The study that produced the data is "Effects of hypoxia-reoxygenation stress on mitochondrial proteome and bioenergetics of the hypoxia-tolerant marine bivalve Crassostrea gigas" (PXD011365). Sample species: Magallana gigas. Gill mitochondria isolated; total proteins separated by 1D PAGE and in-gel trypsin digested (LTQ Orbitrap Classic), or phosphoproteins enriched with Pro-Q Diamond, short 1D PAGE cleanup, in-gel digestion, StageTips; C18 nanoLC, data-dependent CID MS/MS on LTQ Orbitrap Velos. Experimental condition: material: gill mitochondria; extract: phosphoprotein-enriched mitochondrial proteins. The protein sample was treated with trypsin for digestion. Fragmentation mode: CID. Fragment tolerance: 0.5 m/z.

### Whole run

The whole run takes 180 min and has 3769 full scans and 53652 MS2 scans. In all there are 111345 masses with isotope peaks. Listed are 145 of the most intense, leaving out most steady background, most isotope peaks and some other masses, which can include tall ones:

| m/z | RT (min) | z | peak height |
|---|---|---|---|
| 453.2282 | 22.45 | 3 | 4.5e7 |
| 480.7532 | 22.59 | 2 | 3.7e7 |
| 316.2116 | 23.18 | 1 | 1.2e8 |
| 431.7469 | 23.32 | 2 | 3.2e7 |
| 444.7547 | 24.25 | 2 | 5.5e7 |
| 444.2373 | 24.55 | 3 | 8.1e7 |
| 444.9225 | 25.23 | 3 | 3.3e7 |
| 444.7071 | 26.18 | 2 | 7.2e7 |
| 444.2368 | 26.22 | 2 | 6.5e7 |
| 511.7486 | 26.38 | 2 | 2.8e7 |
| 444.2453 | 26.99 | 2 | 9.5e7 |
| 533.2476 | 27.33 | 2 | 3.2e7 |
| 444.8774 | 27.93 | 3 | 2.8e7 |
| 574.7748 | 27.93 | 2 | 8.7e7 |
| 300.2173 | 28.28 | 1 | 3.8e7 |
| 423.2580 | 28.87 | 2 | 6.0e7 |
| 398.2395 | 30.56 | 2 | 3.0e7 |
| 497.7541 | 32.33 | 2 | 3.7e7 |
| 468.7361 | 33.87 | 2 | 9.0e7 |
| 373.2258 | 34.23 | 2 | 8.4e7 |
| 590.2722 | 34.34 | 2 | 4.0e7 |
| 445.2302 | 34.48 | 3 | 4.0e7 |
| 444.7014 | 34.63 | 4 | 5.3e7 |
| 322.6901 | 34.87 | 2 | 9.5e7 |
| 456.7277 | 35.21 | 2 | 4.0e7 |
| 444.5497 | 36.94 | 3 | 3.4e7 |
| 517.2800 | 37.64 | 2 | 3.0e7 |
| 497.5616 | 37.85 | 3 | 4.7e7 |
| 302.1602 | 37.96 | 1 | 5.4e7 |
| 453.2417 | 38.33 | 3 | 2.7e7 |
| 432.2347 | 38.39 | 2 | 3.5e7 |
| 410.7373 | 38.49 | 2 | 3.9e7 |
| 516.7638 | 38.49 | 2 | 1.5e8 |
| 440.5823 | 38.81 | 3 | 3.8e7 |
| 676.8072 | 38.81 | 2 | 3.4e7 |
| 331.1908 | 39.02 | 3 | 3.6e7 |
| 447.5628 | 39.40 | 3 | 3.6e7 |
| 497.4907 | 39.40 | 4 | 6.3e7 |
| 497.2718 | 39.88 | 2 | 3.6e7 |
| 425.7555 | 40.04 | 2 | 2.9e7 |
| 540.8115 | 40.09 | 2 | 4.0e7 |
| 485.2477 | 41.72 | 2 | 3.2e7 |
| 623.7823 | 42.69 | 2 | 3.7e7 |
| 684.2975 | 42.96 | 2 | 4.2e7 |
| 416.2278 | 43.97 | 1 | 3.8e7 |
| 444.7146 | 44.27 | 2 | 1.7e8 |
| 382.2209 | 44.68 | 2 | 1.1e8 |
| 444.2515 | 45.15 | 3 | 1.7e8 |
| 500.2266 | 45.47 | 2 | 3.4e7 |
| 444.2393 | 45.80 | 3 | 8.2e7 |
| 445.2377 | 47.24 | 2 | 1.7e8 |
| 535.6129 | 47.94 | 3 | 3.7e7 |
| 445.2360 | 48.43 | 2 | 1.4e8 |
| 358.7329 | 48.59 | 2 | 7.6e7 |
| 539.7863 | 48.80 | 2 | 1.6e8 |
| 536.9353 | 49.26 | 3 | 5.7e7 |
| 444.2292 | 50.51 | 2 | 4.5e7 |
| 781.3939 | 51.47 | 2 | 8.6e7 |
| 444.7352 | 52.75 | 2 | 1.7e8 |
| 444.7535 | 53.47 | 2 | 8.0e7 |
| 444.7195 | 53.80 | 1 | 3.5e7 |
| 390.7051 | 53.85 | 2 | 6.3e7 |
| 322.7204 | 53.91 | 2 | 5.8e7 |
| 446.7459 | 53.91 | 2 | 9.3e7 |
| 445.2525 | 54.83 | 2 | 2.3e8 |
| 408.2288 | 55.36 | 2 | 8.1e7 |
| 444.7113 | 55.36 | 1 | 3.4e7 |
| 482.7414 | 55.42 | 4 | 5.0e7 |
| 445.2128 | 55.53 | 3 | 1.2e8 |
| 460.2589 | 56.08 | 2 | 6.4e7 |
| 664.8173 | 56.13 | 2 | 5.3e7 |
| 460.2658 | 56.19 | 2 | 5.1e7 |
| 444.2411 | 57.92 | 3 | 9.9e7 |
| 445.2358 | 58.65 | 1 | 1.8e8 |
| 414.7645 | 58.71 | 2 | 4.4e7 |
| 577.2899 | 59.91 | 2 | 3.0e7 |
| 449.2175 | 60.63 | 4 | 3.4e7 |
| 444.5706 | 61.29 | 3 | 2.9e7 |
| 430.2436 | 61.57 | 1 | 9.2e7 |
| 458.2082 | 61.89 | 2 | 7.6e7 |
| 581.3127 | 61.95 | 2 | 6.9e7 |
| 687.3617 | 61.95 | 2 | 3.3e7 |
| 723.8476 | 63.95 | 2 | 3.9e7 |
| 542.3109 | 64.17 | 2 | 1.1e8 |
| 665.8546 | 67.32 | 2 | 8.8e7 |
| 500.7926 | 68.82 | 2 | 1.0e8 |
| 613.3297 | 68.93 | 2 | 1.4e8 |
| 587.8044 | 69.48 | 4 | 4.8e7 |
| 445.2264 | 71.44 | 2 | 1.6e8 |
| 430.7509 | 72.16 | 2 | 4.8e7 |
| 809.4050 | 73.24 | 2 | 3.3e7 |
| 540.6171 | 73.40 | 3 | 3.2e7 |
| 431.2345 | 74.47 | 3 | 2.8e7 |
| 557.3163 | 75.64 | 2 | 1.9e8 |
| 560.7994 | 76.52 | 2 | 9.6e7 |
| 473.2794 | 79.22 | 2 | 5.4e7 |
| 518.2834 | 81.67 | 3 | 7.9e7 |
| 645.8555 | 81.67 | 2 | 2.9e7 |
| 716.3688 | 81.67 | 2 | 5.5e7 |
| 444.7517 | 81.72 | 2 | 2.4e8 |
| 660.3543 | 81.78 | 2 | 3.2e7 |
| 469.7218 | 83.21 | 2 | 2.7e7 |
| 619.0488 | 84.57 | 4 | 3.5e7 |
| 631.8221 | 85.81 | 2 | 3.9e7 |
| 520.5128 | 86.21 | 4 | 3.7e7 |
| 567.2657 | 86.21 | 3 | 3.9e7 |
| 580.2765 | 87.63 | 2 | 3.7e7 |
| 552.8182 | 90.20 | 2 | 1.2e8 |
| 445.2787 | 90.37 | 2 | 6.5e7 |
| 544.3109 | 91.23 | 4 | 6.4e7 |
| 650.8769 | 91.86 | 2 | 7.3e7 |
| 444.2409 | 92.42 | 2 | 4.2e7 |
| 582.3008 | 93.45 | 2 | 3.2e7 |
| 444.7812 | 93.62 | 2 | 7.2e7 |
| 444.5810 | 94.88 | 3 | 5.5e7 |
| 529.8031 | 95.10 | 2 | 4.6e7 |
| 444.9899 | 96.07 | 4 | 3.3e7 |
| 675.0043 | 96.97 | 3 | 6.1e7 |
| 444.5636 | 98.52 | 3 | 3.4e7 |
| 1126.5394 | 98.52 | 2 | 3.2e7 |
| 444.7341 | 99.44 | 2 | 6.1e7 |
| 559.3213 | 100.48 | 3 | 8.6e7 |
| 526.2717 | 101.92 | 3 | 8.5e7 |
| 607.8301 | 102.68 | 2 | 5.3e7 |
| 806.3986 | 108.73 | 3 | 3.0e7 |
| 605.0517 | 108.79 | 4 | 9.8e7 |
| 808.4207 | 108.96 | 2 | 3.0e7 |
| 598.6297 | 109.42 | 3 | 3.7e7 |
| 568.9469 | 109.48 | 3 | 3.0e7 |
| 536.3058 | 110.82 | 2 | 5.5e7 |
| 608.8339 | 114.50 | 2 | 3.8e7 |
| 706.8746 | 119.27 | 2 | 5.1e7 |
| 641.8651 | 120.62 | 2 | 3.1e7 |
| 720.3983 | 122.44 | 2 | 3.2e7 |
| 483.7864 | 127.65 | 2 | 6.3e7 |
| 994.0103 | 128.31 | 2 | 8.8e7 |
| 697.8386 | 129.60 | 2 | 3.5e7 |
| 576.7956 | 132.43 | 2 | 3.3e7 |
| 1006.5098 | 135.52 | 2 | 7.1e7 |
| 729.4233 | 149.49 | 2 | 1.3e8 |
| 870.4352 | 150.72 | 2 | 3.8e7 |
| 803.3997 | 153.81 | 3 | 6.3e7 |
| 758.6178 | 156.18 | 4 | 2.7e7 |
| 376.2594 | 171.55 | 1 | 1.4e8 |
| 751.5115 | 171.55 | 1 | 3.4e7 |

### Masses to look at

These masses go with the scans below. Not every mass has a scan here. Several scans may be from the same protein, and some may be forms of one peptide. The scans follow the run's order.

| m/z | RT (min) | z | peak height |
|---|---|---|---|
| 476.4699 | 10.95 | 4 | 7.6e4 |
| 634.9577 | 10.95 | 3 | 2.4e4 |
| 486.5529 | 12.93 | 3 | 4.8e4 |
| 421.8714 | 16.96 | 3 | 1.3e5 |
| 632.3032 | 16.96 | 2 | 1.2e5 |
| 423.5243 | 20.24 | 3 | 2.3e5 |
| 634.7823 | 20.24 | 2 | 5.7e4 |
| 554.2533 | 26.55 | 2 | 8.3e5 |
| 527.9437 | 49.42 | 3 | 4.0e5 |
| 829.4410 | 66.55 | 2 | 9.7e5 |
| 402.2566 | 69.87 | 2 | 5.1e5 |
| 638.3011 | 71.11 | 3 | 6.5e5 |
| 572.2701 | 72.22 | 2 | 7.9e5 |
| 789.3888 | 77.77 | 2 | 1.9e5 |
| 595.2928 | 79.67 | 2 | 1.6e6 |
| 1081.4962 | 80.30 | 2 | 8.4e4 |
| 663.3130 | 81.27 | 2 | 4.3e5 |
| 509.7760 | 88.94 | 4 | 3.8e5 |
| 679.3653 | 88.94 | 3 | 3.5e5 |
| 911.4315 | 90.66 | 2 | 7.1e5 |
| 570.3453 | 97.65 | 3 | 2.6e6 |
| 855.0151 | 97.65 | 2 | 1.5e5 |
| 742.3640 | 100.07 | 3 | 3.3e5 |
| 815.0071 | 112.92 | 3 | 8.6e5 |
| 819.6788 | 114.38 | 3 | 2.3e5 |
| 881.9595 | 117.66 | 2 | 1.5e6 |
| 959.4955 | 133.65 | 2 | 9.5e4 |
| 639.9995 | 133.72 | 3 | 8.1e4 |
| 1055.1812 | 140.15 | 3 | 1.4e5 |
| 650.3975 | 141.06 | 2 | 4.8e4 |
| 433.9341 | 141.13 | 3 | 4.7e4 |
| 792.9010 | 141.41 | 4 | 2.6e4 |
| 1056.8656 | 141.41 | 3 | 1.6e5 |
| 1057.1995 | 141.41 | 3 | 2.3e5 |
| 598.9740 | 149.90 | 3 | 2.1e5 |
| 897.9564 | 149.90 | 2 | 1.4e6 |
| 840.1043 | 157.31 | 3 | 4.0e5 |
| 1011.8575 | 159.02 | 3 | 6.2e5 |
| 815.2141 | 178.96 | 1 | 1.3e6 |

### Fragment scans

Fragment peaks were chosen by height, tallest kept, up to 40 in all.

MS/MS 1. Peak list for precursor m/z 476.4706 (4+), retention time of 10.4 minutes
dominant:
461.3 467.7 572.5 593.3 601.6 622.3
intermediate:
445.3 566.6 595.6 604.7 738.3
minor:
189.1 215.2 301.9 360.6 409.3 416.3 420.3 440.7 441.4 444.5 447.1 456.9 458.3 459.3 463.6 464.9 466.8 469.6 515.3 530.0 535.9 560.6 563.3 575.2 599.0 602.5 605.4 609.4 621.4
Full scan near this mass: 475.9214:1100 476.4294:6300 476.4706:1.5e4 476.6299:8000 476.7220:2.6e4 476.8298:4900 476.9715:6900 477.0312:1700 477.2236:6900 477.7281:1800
Best candidate: TSEKTN(deam)GNVQHMNANEK (0.60) or TSEKTNGN(deam)VQHMNANEK (0.10) or TSEKTNGNVQHMN(deam)ANEK (0.05) or other (0.25)
The fragments leave the site open.
Source protein: Disks large-like protein 1 (A0A8W8IR75, Magallana gigas), if the peptide is right
Peak annotations, taking the likeliest candidate: [(189.1, "b2"), (461.3, "y4"), (466.8, "b9++"), (535.9, "y9++"), (572.5, "y15+++"), (575.2, "y5"), (593.3, "y10++"), (601.6, "y16+++"), (621.4, "y11++")]

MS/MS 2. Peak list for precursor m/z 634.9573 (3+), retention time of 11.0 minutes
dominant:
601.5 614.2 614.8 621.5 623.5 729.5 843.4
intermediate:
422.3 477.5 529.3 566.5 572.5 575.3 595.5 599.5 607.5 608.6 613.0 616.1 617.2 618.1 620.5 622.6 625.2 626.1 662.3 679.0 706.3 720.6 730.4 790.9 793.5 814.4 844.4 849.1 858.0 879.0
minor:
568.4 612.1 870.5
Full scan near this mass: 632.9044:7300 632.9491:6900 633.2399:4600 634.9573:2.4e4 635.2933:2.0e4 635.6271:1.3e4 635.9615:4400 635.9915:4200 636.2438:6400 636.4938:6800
Best candidate: TSEKTN(deam)GNVQHMNANEK (0.95)
Source protein: Disks large-like protein 1 (A0A8W8IR75, Magallana gigas)
Peak annotations: [(422.3, "y7++"), (529.3, "b5-H2O or y14+++"), (572.5, "y15+++"), (575.3, "y5"), (599.5, "b11++"), (601.5, "y16+++"), (621.5, "y11++"), (662.3, "b6"), (679.0, "y12++"), (706.3, "y6"), (729.5, "y13++"), (793.5, "y14++"), (814.4, "b15++"), (843.4, "y7"), (844.4, "y7 isotope"), (858.0, "y15++"), (879.0, "b16++")]

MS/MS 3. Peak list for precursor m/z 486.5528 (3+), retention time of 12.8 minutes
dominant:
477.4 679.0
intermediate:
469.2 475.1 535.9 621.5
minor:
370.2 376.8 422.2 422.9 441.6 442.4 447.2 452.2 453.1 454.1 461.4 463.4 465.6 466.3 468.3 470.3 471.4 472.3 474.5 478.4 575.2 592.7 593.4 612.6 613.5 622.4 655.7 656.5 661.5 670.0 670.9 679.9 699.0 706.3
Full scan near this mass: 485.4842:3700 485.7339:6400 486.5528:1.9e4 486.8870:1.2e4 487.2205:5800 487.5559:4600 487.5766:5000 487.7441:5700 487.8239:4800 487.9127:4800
Compared with scan 2, the neutral mass is about 445.21 Da lighter. Shared peaks include that scan's y5, y6, y7++, y11++ and y12++. Moved by the same mass, divided by the ion's charge: that scan's y16+++ to 453.1 (y12+++ here).
Best candidate: TN(deam)GNVQHMNANEK (0.85) or TNGN(deam)VQHMNANEK (0.10)
The fragments leave the site open.
Source protein: Disks large-like protein 1 (A0A8W8IR75, Magallana gigas)
Peak annotations, taking the likeliest candidate: [(422.2, "y7++"), (453.1, "y12+++"), (461.4, "y4"), (469.2, "b5-H2O"), (470.3, "b5-H2O isotope"), (477.4, "y8-H2O++"), (535.9, "y9++"), (575.2, "y5"), (592.7, "y10++"), (621.5, "y11++"), (670.0, "y12-H2O++"), (679.0, "y12++"), (706.3, "y6")]

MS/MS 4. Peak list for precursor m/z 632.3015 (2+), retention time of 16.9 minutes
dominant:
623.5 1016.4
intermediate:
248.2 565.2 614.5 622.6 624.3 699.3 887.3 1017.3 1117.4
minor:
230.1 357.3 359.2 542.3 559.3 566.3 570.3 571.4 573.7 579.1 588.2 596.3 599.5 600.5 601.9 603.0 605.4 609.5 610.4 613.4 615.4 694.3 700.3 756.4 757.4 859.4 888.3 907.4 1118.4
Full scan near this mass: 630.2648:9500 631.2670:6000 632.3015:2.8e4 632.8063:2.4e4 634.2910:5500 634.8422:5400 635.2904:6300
Best candidate: RAENVEGMETK (0.99)
Source protein: Uncharacterized protein (A0A8W8NIP4, Magallana gigas)
Peak annotations: [(230.1, "y2-H2O"), (248.2, "y2"), (357.3, "b3"), (359.2, "y3-H2O"), (542.3, "a5"), (559.3, "b10++"), (565.2, "y5"), (566.3, "y5 isotope"), (570.3, "b5"), (571.4, "b5 isotope"), (623.5, "p-H2O++"), (624.3, "p-NH3++"), (694.3, "y6"), (699.3, "b6"), (700.3, "b6 isotope"), (756.4, "b7"), (757.4, "b7 isotope"), (859.4, "a8"), (887.3, "b8"), (888.3, "b8 isotope"), (907.4, "y8"), (1016.4, "b9"), (1017.3, "b9 isotope"), (1117.4, "b10"), (1118.4, "b10 isotope")]

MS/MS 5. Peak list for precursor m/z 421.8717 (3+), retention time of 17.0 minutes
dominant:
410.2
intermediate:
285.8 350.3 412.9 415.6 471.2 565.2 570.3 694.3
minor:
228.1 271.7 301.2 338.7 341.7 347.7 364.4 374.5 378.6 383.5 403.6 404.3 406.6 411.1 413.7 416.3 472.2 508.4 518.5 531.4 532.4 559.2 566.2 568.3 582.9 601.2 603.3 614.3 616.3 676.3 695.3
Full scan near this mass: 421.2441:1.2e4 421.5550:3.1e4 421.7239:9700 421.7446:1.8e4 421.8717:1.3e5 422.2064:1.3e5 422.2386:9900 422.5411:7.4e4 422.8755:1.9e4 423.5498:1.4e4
The same neutral mass as scan 4, at another charge and at about the same time. Shared peaks include scan 4's b5, b10++, y5 and y6.
Best candidate: RAENVEGMETK (0.99)
Source protein: Uncharacterized protein (A0A8W8NIP4, Magallana gigas)
Peak annotations: [(228.1, "b2"), (285.8, "b5++"), (347.7, "y6++"), (350.3, "b6++"), (471.2, "b4"), (472.2, "b4 isotope"), (559.2, "b10++"), (565.2, "y5"), (566.2, "y5 isotope"), (570.3, "b5"), (694.3, "y6"), (695.3, "y6 isotope")]

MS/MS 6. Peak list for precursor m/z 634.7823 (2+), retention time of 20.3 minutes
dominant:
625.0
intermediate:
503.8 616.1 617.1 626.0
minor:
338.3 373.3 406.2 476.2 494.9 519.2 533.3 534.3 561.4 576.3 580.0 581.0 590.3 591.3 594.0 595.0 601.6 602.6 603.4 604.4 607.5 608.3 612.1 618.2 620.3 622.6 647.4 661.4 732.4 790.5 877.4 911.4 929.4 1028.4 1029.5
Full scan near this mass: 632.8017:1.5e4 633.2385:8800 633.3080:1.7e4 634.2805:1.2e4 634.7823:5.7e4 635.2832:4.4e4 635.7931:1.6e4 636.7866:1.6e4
Best candidate: EM(ox)M(ox)LQQTAER (0.90)
Source protein: Uncharacterized protein (A0A8W8NIP4, Magallana gigas)
Peak annotations: [(406.2, "b3-H2O"), (476.2, "y4"), (519.2, "b4-H2O"), (604.4, "y5"), (647.4, "b5-H2O"), (732.4, "y6"), (877.4, "b7-NH3")]

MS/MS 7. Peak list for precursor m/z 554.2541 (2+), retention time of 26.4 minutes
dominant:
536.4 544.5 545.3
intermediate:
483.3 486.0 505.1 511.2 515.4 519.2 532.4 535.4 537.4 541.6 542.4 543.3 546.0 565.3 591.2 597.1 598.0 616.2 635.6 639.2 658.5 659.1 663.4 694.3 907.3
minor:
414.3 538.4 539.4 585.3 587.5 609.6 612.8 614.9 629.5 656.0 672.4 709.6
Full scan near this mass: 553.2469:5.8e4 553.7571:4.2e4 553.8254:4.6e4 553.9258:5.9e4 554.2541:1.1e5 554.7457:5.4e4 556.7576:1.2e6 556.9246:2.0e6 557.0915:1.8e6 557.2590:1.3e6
Compared with scan 4, this peptide measures about 156.09 Da lighter. Shared peaks include that scan's y5, y6 and y8. Moved by the same mass: that scan's b5 to 414.3 (b4 here).
Best candidate: AENVEGMETK (0.90)
Source protein: Uncharacterized protein (A0A8W8NIP4, Magallana gigas)
Peak annotations: [(414.3, "b4"), (545.3, "p-H2O++"), (565.3, "y5"), (694.3, "y6"), (907.3, "y8")]

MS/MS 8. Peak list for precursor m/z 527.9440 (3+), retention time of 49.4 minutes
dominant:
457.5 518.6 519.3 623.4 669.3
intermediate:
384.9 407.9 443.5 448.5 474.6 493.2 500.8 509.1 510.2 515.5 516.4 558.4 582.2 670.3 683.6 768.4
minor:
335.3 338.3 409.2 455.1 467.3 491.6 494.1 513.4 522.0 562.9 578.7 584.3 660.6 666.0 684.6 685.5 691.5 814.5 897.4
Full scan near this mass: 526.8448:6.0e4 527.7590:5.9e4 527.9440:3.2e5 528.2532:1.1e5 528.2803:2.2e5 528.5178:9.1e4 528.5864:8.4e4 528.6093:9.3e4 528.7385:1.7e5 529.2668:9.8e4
Best candidate: KKVDITEVSDEYR (0.99)
Source protein: CAF17 C-terminal domain-containing protein (A0A8W8ILY7, Magallana gigas)
Peak annotations: [(338.3, "y2 or b3-H2O"), (384.9, "y6++"), (407.9, "b7++"), (457.5, "b8++"), (467.3, "y3"), (500.8, "b9++"), (522.0, "p-H2O+++"), (558.4, "b10++"), (582.2, "y4"), (584.3, "b5"), (669.3, "y5"), (670.3, "y5 isotope"), (685.5, "b6"), (768.4, "y6"), (814.5, "b7"), (897.4, "y7")]

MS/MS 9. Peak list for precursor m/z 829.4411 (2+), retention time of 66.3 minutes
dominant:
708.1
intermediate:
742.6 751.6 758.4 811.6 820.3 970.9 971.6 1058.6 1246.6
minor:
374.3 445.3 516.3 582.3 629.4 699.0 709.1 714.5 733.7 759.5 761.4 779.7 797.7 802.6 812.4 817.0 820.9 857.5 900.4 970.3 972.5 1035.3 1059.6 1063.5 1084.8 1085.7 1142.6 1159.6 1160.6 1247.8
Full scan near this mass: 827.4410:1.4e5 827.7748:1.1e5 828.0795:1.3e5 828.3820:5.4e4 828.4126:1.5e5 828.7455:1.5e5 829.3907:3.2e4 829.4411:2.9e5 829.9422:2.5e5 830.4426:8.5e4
Best candidate: no peptide assigned

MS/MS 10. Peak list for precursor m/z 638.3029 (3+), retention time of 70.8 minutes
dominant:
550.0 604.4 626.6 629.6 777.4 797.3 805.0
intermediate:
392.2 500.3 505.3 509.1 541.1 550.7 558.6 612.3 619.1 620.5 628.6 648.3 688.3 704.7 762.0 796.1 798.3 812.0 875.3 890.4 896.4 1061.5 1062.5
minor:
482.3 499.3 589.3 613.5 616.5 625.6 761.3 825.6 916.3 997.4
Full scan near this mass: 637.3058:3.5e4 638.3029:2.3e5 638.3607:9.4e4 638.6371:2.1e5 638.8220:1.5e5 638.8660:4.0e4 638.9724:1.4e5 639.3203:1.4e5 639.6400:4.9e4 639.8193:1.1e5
Best candidate: KNDSQDPMTVYEISSAK (0.90)
Source protein: Uncharacterized protein (A0A8W8NIP4, Magallana gigas)
Peak annotations: [(392.2, "y4"), (499.3, "y9++"), (500.3, "b9-H2O++"), (505.3, "y5"), (509.1, "b9++"), (558.6, "b10++"), (688.3, "b6"), (704.7, "b12++"), (761.3, "b13++"), (796.1, "b14-H2O++"), (797.3, "y7"), (798.3, "y7 isotope"), (805.0, "b14++"), (896.4, "y8"), (916.3, "b8"), (997.4, "y9")]

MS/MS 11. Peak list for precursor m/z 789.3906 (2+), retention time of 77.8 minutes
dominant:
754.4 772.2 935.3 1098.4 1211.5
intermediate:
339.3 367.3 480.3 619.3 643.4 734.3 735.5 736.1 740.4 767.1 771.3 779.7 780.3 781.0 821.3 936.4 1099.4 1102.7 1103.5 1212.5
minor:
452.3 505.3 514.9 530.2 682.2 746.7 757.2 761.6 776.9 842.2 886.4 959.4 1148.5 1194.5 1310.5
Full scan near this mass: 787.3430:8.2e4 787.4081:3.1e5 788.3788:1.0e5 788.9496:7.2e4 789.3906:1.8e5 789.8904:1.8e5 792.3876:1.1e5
Best candidate: GPLVIYNSDNGIC(cam)R (0.99)
Source protein: 60S ribosomal protein L4 (CGI_10006684, K1P8W6, Magallana gigas)
Peak annotations: [(339.3, "a4"), (367.3, "b4"), (452.3, "a5"), (480.3, "b5"), (505.3, "y4"), (619.3, "y5"), (643.4, "b6"), (734.3, "y6"), (740.4, "b7-NH3"), (780.3, "p-H2O++"), (821.3, "y7"), (935.3, "y8"), (936.4, "y8 isotope"), (959.4, "b9"), (1098.4, "y9"), (1099.4, "y9 isotope"), (1194.5, "y10-NH3"), (1211.5, "y10"), (1212.5, "y10 isotope"), (1310.5, "y11")]

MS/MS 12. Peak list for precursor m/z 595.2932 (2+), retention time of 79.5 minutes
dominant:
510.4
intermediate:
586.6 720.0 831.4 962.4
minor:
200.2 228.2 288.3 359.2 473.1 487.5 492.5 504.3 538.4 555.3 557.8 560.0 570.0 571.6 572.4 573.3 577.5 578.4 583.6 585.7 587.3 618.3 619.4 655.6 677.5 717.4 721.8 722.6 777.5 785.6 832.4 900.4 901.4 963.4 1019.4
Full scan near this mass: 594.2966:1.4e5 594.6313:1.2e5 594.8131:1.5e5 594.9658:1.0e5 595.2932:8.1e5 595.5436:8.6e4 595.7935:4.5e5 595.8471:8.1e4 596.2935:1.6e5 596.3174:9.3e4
Best candidate: NLMNVNWNGK (0.99)
Source protein: Uncharacterized protein (A0A8W8NIP4, Magallana gigas)
Peak annotations: [(200.2, "a2"), (228.2, "b2"), (359.2, "b3"), (504.3, "y4"), (538.4, "y9++"), (555.3, "b5-NH3"), (572.4, "b5"), (573.3, "b5 isotope"), (586.6, "p-H2O++"), (618.3, "y5"), (619.4, "y5 isotope"), (717.4, "y6"), (831.4, "y7"), (832.4, "y7 isotope"), (962.4, "y8"), (963.4, "y8 isotope")]

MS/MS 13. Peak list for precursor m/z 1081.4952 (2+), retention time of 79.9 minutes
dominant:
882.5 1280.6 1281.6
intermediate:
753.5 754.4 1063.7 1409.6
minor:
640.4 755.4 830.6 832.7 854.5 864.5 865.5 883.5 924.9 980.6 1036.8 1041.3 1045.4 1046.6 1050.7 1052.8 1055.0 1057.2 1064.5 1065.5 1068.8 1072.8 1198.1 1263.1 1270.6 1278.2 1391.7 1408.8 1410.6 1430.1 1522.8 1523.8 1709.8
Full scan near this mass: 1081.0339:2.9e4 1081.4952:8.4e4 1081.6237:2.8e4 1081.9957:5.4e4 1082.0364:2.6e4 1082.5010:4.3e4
Best candidate: SNLTSHLEPGQEDTAEFMR (0.99)
Source protein: Uncharacterized protein (A0A8W8NIP4, Magallana gigas)
Peak annotations: [(640.4, "b6"), (753.5, "b7"), (830.6, "y14++"), (854.5, "a8"), (864.5, "b8-H2O"), (882.5, "b8"), (883.5, "b8 isotope"), (924.9, "y16++"), (980.6, "y8-H2O"), (1036.8, "b10"), (1280.6, "y11"), (1281.6, "y11 isotope"), (1391.7, "b13-NH3 or y12-H2O"), (1408.8, "b13"), (1409.6, "y12"), (1410.6, "y12 isotope"), (1522.8, "y13"), (1523.8, "y13 isotope"), (1709.8, "b16")]

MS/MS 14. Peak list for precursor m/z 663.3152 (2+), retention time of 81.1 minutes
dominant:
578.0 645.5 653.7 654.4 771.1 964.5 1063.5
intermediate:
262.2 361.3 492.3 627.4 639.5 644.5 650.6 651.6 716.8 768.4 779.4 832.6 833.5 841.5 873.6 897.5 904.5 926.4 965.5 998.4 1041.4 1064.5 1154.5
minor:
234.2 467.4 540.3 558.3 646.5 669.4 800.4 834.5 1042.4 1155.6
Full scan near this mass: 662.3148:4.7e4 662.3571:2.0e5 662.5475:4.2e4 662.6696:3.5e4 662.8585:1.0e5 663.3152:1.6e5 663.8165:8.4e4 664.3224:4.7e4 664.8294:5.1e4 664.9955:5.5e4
Relative to scan 8, the neutral mass is about 256.19 Da lighter. Shared peaks include scan 8's y3, y5, y6 and y7. Moved by the same mass: scan 8's b7 to 558.3 (b5 here).
Best candidate: VDITEVSDEYR (0.99)
Source protein: CAF17 C-terminal domain-containing protein (A0A8W8ILY7, Magallana gigas)
Peak annotations: [(467.4, "y3"), (540.3, "b5-H2O"), (558.3, "b5"), (639.5, "b6-H2O"), (654.4, "p-H2O++"), (669.4, "y5"), (768.4, "y6"), (841.5, "b8-H2O"), (897.5, "y7"), (998.4, "y8")]

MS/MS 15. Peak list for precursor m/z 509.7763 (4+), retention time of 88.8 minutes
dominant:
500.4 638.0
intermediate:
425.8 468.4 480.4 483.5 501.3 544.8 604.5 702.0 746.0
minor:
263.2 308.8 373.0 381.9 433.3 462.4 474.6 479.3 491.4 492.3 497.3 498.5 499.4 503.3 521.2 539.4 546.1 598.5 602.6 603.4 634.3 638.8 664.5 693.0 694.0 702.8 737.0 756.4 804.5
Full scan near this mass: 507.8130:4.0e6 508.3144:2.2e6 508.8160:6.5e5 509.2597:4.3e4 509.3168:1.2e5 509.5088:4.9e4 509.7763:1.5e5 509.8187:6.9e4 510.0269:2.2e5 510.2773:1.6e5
Best candidate: KPPPTLQWEGLKDLEER (0.99)
Source protein: Uncharacterized protein (A0A8W8NIP4, Magallana gigas)
Peak annotations: [(381.9, "b7++"), (425.8, "y10+++"), (433.3, "y3"), (468.4, "y11+++"), (480.4, "y8++"), (503.3, "b5-H2O"), (521.2, "b5"), (539.4, "b9++"), (544.8, "y9++"), (546.1, "y4"), (604.5, "y15+++"), (634.3, "b6"), (638.0, "y10++"), (693.0, "y11-H2O++"), (702.0, "y11++"), (737.0, "b13-H2O++"), (746.0, "b13++")]

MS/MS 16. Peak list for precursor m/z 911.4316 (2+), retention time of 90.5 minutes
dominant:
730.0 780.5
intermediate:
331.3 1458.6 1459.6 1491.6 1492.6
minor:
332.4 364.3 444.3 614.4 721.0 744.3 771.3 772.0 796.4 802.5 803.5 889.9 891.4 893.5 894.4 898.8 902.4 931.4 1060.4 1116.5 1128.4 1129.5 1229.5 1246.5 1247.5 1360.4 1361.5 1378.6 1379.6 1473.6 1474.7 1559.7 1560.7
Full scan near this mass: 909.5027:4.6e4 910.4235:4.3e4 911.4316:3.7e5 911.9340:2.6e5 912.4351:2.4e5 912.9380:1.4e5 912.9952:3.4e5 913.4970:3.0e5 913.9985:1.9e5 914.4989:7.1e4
Best candidate: YVTPDGEEEGMGIIPSK (0.99)
Source protein: Disks large-like protein 1 (A0A8W8IR75, Magallana gigas)
Peak annotations: [(331.3, "y3"), (364.3, "b3"), (444.3, "y4"), (614.4, "y6"), (730.0, "y14++"), (744.3, "b7-H2O"), (771.3, "y15-H2O++"), (780.5, "y15++"), (802.5, "y8"), (803.5, "y8 isotope"), (891.4, "b8"), (902.4, "p-H2O++"), (931.4, "y9"), (1060.4, "y10"), (1229.5, "y12-NH3"), (1246.5, "y12"), (1360.4, "b13-H2O"), (1378.6, "b13"), (1379.6, "b13 isotope"), (1458.6, "y14"), (1459.6, "y14 isotope"), (1473.6, "b14-H2O"), (1474.7, "b14-H2O isotope"), (1491.6, "b14"), (1492.6, "b14 isotope"), (1559.7, "y15")]

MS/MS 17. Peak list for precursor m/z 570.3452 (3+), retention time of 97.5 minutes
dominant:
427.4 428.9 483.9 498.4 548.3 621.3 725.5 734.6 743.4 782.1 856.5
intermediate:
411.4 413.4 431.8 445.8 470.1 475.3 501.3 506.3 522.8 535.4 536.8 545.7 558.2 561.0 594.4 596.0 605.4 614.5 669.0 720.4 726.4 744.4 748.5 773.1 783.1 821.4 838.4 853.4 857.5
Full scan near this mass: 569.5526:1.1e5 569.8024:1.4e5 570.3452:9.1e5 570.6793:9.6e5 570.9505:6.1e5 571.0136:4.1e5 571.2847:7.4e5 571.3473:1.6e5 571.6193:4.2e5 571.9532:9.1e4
Best candidate: LKAPTENVLEIQLIK (0.99)
Source protein: Disks large-like protein 1 (A0A8W8IR75, Magallana gigas)
Peak annotations: [(427.4, "b8++"), (428.9, "y7++"), (483.9, "b9++"), (501.3, "y4"), (535.4, "y9++"), (548.3, "b10++"), (596.0, "b11-H2O++"), (614.5, "y5"), (669.0, "b12++"), (725.5, "b13++"), (734.6, "y13++"), (743.4, "y6"), (744.4, "y6 isotope"), (773.1, "b14-H2O++"), (782.1, "b14++"), (853.4, "b8"), (856.5, "y7"), (857.5, "y7 isotope")]

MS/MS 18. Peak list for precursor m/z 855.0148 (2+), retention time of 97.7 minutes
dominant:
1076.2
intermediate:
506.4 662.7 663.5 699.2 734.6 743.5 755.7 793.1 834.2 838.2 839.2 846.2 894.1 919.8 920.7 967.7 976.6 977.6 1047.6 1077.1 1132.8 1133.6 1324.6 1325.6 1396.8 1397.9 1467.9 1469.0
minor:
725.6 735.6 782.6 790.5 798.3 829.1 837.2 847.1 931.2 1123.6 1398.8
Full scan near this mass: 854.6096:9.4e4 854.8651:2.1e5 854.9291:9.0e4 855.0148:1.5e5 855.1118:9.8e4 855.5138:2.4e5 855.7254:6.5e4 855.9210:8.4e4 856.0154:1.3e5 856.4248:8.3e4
Best candidate: LKAPTENVLEIQLIK (0.90)
Source protein: Disks large-like protein 1 (A0A8W8IR75, Magallana gigas)
Peak annotations: [(699.2, "y12++"), (734.6, "y13++"), (743.5, "y6"), (846.2, "p-H2O++"), (1396.8, "y12"), (1397.9, "y12 isotope"), (1467.9, "y13"), (1469.0, "y13 isotope")]

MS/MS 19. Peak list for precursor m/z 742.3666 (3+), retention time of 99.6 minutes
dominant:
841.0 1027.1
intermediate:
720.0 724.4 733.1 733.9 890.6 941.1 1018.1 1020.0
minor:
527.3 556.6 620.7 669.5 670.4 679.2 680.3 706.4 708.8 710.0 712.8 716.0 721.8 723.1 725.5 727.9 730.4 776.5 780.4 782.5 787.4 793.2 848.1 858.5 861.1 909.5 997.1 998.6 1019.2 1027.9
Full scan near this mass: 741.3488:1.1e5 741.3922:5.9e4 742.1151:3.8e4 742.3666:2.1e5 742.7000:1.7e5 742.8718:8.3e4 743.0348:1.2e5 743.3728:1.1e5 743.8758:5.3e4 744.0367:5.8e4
Best candidate: TAGDTVELVVQYRPDEYNR (0.99)
Source protein: Disks large-like protein 1 (A0A8W8IR75, Magallana gigas)
Peak annotations: [(527.3, "b6-H2O"), (620.7, "y9++"), (670.4, "y10++"), (720.0, "y11++"), (776.5, "y12++"), (787.4, "b8"), (793.2, "y6"), (841.0, "y13++"), (890.6, "y14++"), (941.1, "y15++"), (998.6, "y16++"), (1027.1, "y17++")]

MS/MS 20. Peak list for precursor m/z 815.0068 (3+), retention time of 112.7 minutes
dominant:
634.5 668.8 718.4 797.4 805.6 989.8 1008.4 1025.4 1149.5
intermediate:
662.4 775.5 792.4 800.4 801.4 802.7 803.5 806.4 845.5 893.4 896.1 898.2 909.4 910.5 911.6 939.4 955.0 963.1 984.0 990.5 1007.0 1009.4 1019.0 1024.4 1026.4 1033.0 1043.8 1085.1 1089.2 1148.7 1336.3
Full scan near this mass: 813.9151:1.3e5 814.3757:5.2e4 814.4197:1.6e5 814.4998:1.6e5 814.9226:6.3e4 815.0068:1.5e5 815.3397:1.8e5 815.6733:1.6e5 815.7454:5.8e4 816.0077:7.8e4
Best candidate: NADMSEDMQQDAVDC(cam)ATTALEK (0.90)
Source protein: Dynein light chain (CGI_10020305, K1R3A7, Magallana gigas)
Peak annotations: [(662.4, "y6"), (668.8, "b12++"), (718.4, "b13++"), (775.5, "y14++"), (893.4, "y8"), (898.2, "y16++"), (963.1, "y17++"), (1008.4, "y9"), (1009.4, "y9 isotope"), (1336.3, "b12")]

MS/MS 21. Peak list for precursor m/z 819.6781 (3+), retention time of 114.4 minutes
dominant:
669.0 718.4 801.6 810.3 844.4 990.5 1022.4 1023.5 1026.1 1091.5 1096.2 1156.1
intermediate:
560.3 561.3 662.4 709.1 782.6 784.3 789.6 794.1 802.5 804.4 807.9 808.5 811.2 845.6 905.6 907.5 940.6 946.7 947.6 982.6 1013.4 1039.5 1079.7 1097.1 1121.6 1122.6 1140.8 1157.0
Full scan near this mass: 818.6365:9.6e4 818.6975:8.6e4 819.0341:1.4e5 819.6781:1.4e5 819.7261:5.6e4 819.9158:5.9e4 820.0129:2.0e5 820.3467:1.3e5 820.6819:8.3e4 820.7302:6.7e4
Best candidate: no peptide assigned

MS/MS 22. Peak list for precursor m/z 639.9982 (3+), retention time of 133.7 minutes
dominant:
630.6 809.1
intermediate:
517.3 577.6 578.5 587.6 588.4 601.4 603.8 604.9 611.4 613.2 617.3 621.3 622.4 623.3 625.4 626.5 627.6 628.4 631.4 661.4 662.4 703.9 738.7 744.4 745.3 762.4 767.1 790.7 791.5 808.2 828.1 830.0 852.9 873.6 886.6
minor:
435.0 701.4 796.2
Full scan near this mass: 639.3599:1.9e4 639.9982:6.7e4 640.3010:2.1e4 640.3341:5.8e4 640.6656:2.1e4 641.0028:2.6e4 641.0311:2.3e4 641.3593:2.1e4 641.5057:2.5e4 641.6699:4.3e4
Best candidate: GDEPILSYEAVVQQELK (0.90)
Source protein: Disks large-like protein 1 (A0A8W8IR75, Magallana gigas)
Peak annotations: [(517.3, "y4"), (603.8, "y10++"), (625.4, "b6"), (626.5, "b6 isotope"), (701.4, "b13++"), (703.9, "y12++"), (744.4, "y6"), (745.3, "y6 isotope"), (809.1, "y14++"), (830.0, "b15++"), (873.6, "y15++"), (886.6, "b16++")]

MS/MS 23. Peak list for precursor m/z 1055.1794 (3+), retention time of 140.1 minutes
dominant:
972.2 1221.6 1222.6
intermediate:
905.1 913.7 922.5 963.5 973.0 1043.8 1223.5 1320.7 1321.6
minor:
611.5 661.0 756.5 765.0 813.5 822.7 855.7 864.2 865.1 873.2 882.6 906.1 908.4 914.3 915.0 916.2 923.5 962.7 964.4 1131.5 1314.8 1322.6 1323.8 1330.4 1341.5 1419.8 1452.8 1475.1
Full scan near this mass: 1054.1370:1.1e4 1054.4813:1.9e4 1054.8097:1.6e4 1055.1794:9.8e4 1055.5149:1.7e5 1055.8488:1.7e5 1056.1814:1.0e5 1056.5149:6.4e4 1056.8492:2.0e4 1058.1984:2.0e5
Best candidate: no peptide assigned

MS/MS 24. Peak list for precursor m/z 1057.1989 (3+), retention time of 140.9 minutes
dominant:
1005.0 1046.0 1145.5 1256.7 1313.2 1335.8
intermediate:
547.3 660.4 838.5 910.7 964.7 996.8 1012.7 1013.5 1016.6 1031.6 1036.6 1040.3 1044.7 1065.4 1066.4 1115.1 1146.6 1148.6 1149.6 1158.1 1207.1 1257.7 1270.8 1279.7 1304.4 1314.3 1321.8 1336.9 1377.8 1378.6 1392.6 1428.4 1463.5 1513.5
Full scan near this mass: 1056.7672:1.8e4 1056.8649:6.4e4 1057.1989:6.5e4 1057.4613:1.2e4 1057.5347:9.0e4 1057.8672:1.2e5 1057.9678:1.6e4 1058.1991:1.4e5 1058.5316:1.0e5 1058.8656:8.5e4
Best candidate: unknown

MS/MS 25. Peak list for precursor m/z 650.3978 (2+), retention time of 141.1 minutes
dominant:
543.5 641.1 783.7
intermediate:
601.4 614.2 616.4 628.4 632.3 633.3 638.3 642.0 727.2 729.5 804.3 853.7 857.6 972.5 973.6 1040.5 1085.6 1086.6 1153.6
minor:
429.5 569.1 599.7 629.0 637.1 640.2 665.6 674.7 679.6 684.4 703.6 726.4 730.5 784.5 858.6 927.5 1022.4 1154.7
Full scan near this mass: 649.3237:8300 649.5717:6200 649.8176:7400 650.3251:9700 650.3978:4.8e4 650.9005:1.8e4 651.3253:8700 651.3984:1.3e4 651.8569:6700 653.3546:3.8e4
Best candidate: TLLDKLNELLK (0.99)
Source protein: UspA domain-containing protein (A0A8W8M2T9, Magallana gigas)
Peak annotations: [(429.5, "y7++"), (543.5, "y9++"), (616.4, "y5"), (641.1, "p-H2O++"), (684.4, "b6"), (729.5, "y6"), (730.5, "y6 isotope"), (857.6, "y7"), (858.6, "y7 isotope"), (927.5, "b8"), (972.5, "y8"), (973.6, "y8 isotope"), (1040.5, "b9"), (1085.6, "y9"), (1086.6, "y9 isotope"), (1153.6, "b10"), (1154.7, "b10 isotope")]

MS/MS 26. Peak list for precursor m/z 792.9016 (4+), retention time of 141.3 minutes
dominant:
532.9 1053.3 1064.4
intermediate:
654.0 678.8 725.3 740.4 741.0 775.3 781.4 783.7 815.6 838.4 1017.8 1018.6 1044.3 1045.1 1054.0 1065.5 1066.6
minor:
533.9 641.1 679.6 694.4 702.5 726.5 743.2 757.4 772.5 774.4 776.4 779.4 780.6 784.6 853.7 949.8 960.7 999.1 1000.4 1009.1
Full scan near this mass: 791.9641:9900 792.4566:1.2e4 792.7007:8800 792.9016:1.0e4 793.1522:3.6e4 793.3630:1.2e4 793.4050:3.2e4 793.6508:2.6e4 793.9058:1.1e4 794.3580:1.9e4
Best candidate: C(cam)LLILQNSPSIHTLDLTGGAPELC(cam)DQFR (0.90)
Source protein: Uncharacterized protein (A0A8W8NIP4, Magallana gigas)
Peak annotations: [(532.9, "y8++"), (725.3, "y5"), (726.5, "y5 isotope"), (838.4, "y6"), (853.7, "b15++"), (960.7, "b17++"), (1017.8, "b19++"), (1053.3, "b20++"), (1064.4, "y8")]

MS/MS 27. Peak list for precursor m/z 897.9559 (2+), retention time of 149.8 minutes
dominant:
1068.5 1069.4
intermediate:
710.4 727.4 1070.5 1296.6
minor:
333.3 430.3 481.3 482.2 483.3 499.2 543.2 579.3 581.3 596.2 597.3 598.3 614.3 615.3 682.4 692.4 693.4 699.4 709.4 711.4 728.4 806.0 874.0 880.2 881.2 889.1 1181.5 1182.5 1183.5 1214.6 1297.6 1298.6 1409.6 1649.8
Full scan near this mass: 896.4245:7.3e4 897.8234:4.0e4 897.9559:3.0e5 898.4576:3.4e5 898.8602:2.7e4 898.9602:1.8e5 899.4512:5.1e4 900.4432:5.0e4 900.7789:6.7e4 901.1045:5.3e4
Best candidate: ALSNLDIPNFETFWK (0.99)
Source protein: Uncharacterized protein (A0A8W8NIP4, Magallana gigas)
Peak annotations: [(481.3, "b5-H2O"), (482.2, "b5-NH3"), (499.2, "b5"), (581.3, "y4"), (596.2, "b6-H2O"), (597.3, "b6-NH3"), (598.3, "b6-NH3 isotope"), (614.3, "b6"), (615.3, "b6 isotope"), (692.4, "y5-H2O"), (699.4, "a7"), (709.4, "b7-H2O"), (710.4, "y5 or b7-NH3"), (727.4, "b7"), (728.4, "b7 isotope"), (806.0, "y13++"), (889.1, "p-H2O++"), (1068.5, "y8"), (1069.4, "y8 isotope"), (1181.5, "y9"), (1182.5, "y9 isotope"), (1214.6, "b11"), (1296.6, "y10"), (1409.6, "y11")]

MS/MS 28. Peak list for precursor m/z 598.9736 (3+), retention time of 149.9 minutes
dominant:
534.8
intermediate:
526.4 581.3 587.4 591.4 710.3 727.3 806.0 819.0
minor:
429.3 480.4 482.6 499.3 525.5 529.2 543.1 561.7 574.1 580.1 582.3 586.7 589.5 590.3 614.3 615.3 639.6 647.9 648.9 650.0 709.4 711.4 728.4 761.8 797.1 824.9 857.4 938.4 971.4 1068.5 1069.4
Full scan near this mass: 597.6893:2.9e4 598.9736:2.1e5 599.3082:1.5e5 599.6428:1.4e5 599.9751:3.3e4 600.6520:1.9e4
The same neutral mass as scan 27, in a different charge state and at about the same time. Shared peaks include scan 27's b5, b6, b7, y4, y8 and y13++.
Best candidate: ALSNLDIPNFETFWK (0.99)
Source protein: Uncharacterized protein (A0A8W8NIP4, Magallana gigas)
Peak annotations: [(480.4, "y3"), (499.3, "b5"), (534.8, "y8++"), (581.3, "y4"), (591.4, "y9++"), (614.3, "b6"), (615.3, "b6 isotope"), (648.9, "y10++"), (709.4, "b7-H2O"), (710.3, "y5"), (711.4, "y5 isotope"), (727.3, "b7"), (728.4, "b7 isotope"), (806.0, "y13++"), (824.9, "b14++"), (857.4, "y6"), (938.4, "b9"), (971.4, "y7"), (1068.5, "y8"), (1069.4, "y8 isotope")]

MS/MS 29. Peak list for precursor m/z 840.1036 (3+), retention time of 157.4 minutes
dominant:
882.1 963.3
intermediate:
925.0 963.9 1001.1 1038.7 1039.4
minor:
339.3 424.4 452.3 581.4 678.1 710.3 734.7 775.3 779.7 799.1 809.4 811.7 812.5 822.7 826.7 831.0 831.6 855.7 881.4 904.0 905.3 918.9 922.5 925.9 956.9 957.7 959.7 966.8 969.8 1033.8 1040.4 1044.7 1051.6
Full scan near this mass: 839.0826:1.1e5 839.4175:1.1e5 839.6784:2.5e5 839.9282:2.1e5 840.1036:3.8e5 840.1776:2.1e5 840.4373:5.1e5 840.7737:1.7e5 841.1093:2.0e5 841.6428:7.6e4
Best candidate: VNVAERPFIDNVLEIVEENYR (0.90)
Source protein: non-specific serine/threonine protein kinase (A0A8W8MB05, Magallana gigas)
Peak annotations: [(452.3, "y3"), (581.4, "y4"), (678.1, "b12++"), (710.3, "y5"), (734.7, "b13++"), (799.1, "b14++"), (809.4, "y6"), (855.7, "b15++"), (905.3, "b16++"), (922.5, "y7"), (925.0, "y15++"), (969.8, "b17++"), (1051.6, "y8")]

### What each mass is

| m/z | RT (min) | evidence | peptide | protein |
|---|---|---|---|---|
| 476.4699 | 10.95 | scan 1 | TSEKTN(deam)GNVQHMNANEK (uncertain) | Disks large-like protein 1 (A0A8W8IR75), if the peptide is right |
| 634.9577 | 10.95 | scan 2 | TSEKTN(deam)GNVQHMNANEK | Disks large-like protein 1 (A0A8W8IR75) |
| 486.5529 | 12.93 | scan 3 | TN(deam)GNVQHMNANEK (site uncertain) | Disks large-like protein 1 (A0A8W8IR75) |
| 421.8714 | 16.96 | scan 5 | RAENVEGMETK | Uncharacterized protein (A0A8W8NIP4) |
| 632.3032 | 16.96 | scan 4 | RAENVEGMETK | Uncharacterized protein (A0A8W8NIP4) |
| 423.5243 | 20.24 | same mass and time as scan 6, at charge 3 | EM(ox)M(ox)LQQTAER | Uncharacterized protein (A0A8W8NIP4) |
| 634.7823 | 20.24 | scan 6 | EM(ox)M(ox)LQQTAER | Uncharacterized protein (A0A8W8NIP4) |
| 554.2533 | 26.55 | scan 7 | AENVEGMETK | Uncharacterized protein (A0A8W8NIP4) |
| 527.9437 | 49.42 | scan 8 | KKVDITEVSDEYR | CAF17 C-terminal domain-containing protein (A0A8W8ILY7) |
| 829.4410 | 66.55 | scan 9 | unassigned | - |
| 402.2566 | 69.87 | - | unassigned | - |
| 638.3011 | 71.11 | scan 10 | KNDSQDPMTVYEISSAK | Uncharacterized protein (A0A8W8NIP4) |
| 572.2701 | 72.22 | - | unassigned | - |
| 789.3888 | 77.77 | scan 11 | GPLVIYNSDNGIC(cam)R | 60S ribosomal protein L4 (K1P8W6) |
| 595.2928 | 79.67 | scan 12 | NLMNVNWNGK | Uncharacterized protein (A0A8W8NIP4) |
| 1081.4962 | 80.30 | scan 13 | SNLTSHLEPGQEDTAEFMR | Uncharacterized protein (A0A8W8NIP4) |
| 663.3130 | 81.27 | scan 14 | VDITEVSDEYR | CAF17 C-terminal domain-containing protein (A0A8W8ILY7) |
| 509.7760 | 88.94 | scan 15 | KPPPTLQWEGLKDLEER | Uncharacterized protein (A0A8W8NIP4) |
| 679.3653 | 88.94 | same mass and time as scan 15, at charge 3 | KPPPTLQWEGLKDLEER | Uncharacterized protein (A0A8W8NIP4) |
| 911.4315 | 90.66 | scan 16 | YVTPDGEEEGMGIIPSK | Disks large-like protein 1 (A0A8W8IR75) |
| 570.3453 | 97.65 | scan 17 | LKAPTENVLEIQLIK | Disks large-like protein 1 (A0A8W8IR75) |
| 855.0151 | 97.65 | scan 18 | LKAPTENVLEIQLIK | Disks large-like protein 1 (A0A8W8IR75) |
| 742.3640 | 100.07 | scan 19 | TAGDTVELVVQYRPDEYNR | Disks large-like protein 1 (A0A8W8IR75) |
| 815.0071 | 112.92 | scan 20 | NADMSEDMQQDAVDC(cam)ATTALEK | Dynein light chain (K1R3A7) |
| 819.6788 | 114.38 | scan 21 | unassigned | - |
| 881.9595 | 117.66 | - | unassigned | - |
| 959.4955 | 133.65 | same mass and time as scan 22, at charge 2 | GDEPILSYEAVVQQELK | Disks large-like protein 1 (A0A8W8IR75) |
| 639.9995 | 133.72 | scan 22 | GDEPILSYEAVVQQELK | Disks large-like protein 1 (A0A8W8IR75) |
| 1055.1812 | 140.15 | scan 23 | unassigned | - |
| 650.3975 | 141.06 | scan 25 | TLLDKLNELLK | UspA domain-containing protein (A0A8W8M2T9) |
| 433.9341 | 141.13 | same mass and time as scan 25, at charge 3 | TLLDKLNELLK | UspA domain-containing protein (A0A8W8M2T9) |
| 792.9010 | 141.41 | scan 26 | C(cam)LLILQNSPSIHTLDLTGGAPELC(cam)DQFR | Uncharacterized protein (A0A8W8NIP4) |
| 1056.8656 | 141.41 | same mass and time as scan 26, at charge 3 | C(cam)LLILQNSPSIHTLDLTGGAPELC(cam)DQFR | Uncharacterized protein (A0A8W8NIP4) |
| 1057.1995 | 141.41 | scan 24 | unassigned | - |
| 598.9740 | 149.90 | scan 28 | ALSNLDIPNFETFWK | Uncharacterized protein (A0A8W8NIP4) |
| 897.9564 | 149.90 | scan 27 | ALSNLDIPNFETFWK | Uncharacterized protein (A0A8W8NIP4) |
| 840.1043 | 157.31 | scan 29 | VNVAERPFIDNVLEIVEENYR | non-specific serine/threonine protein kinase (A0A8W8MB05) |
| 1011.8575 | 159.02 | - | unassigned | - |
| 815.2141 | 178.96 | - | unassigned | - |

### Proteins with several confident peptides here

- Scans 2, 3, 16, 17, 18, 19 and 22: 6 peptides of Disks large-like protein 1 (A0A8W8IR75, Magallana gigas). These scans cover residues 244-258, 501-519, 591-607, 627-643 and 683-699 of its 891 residues. Scan 1 may belong here too.
- Scans 4, 5, 6, 7, 10, 12, 13, 15, 26, 27 and 28: 9 peptides of Uncharacterized protein (A0A8W8NIP4, Magallana gigas). These scans cover residues 52-68, 113-127, 130-140, 178-215, 232-250, 382-391 and 407-423 of its 446 residues.
- Scans 8 and 14: 2 peptides of CAF17 C-terminal domain-containing protein (A0A8W8ILY7, Magallana gigas). These scans cover residues 142-154 of its 360 residues.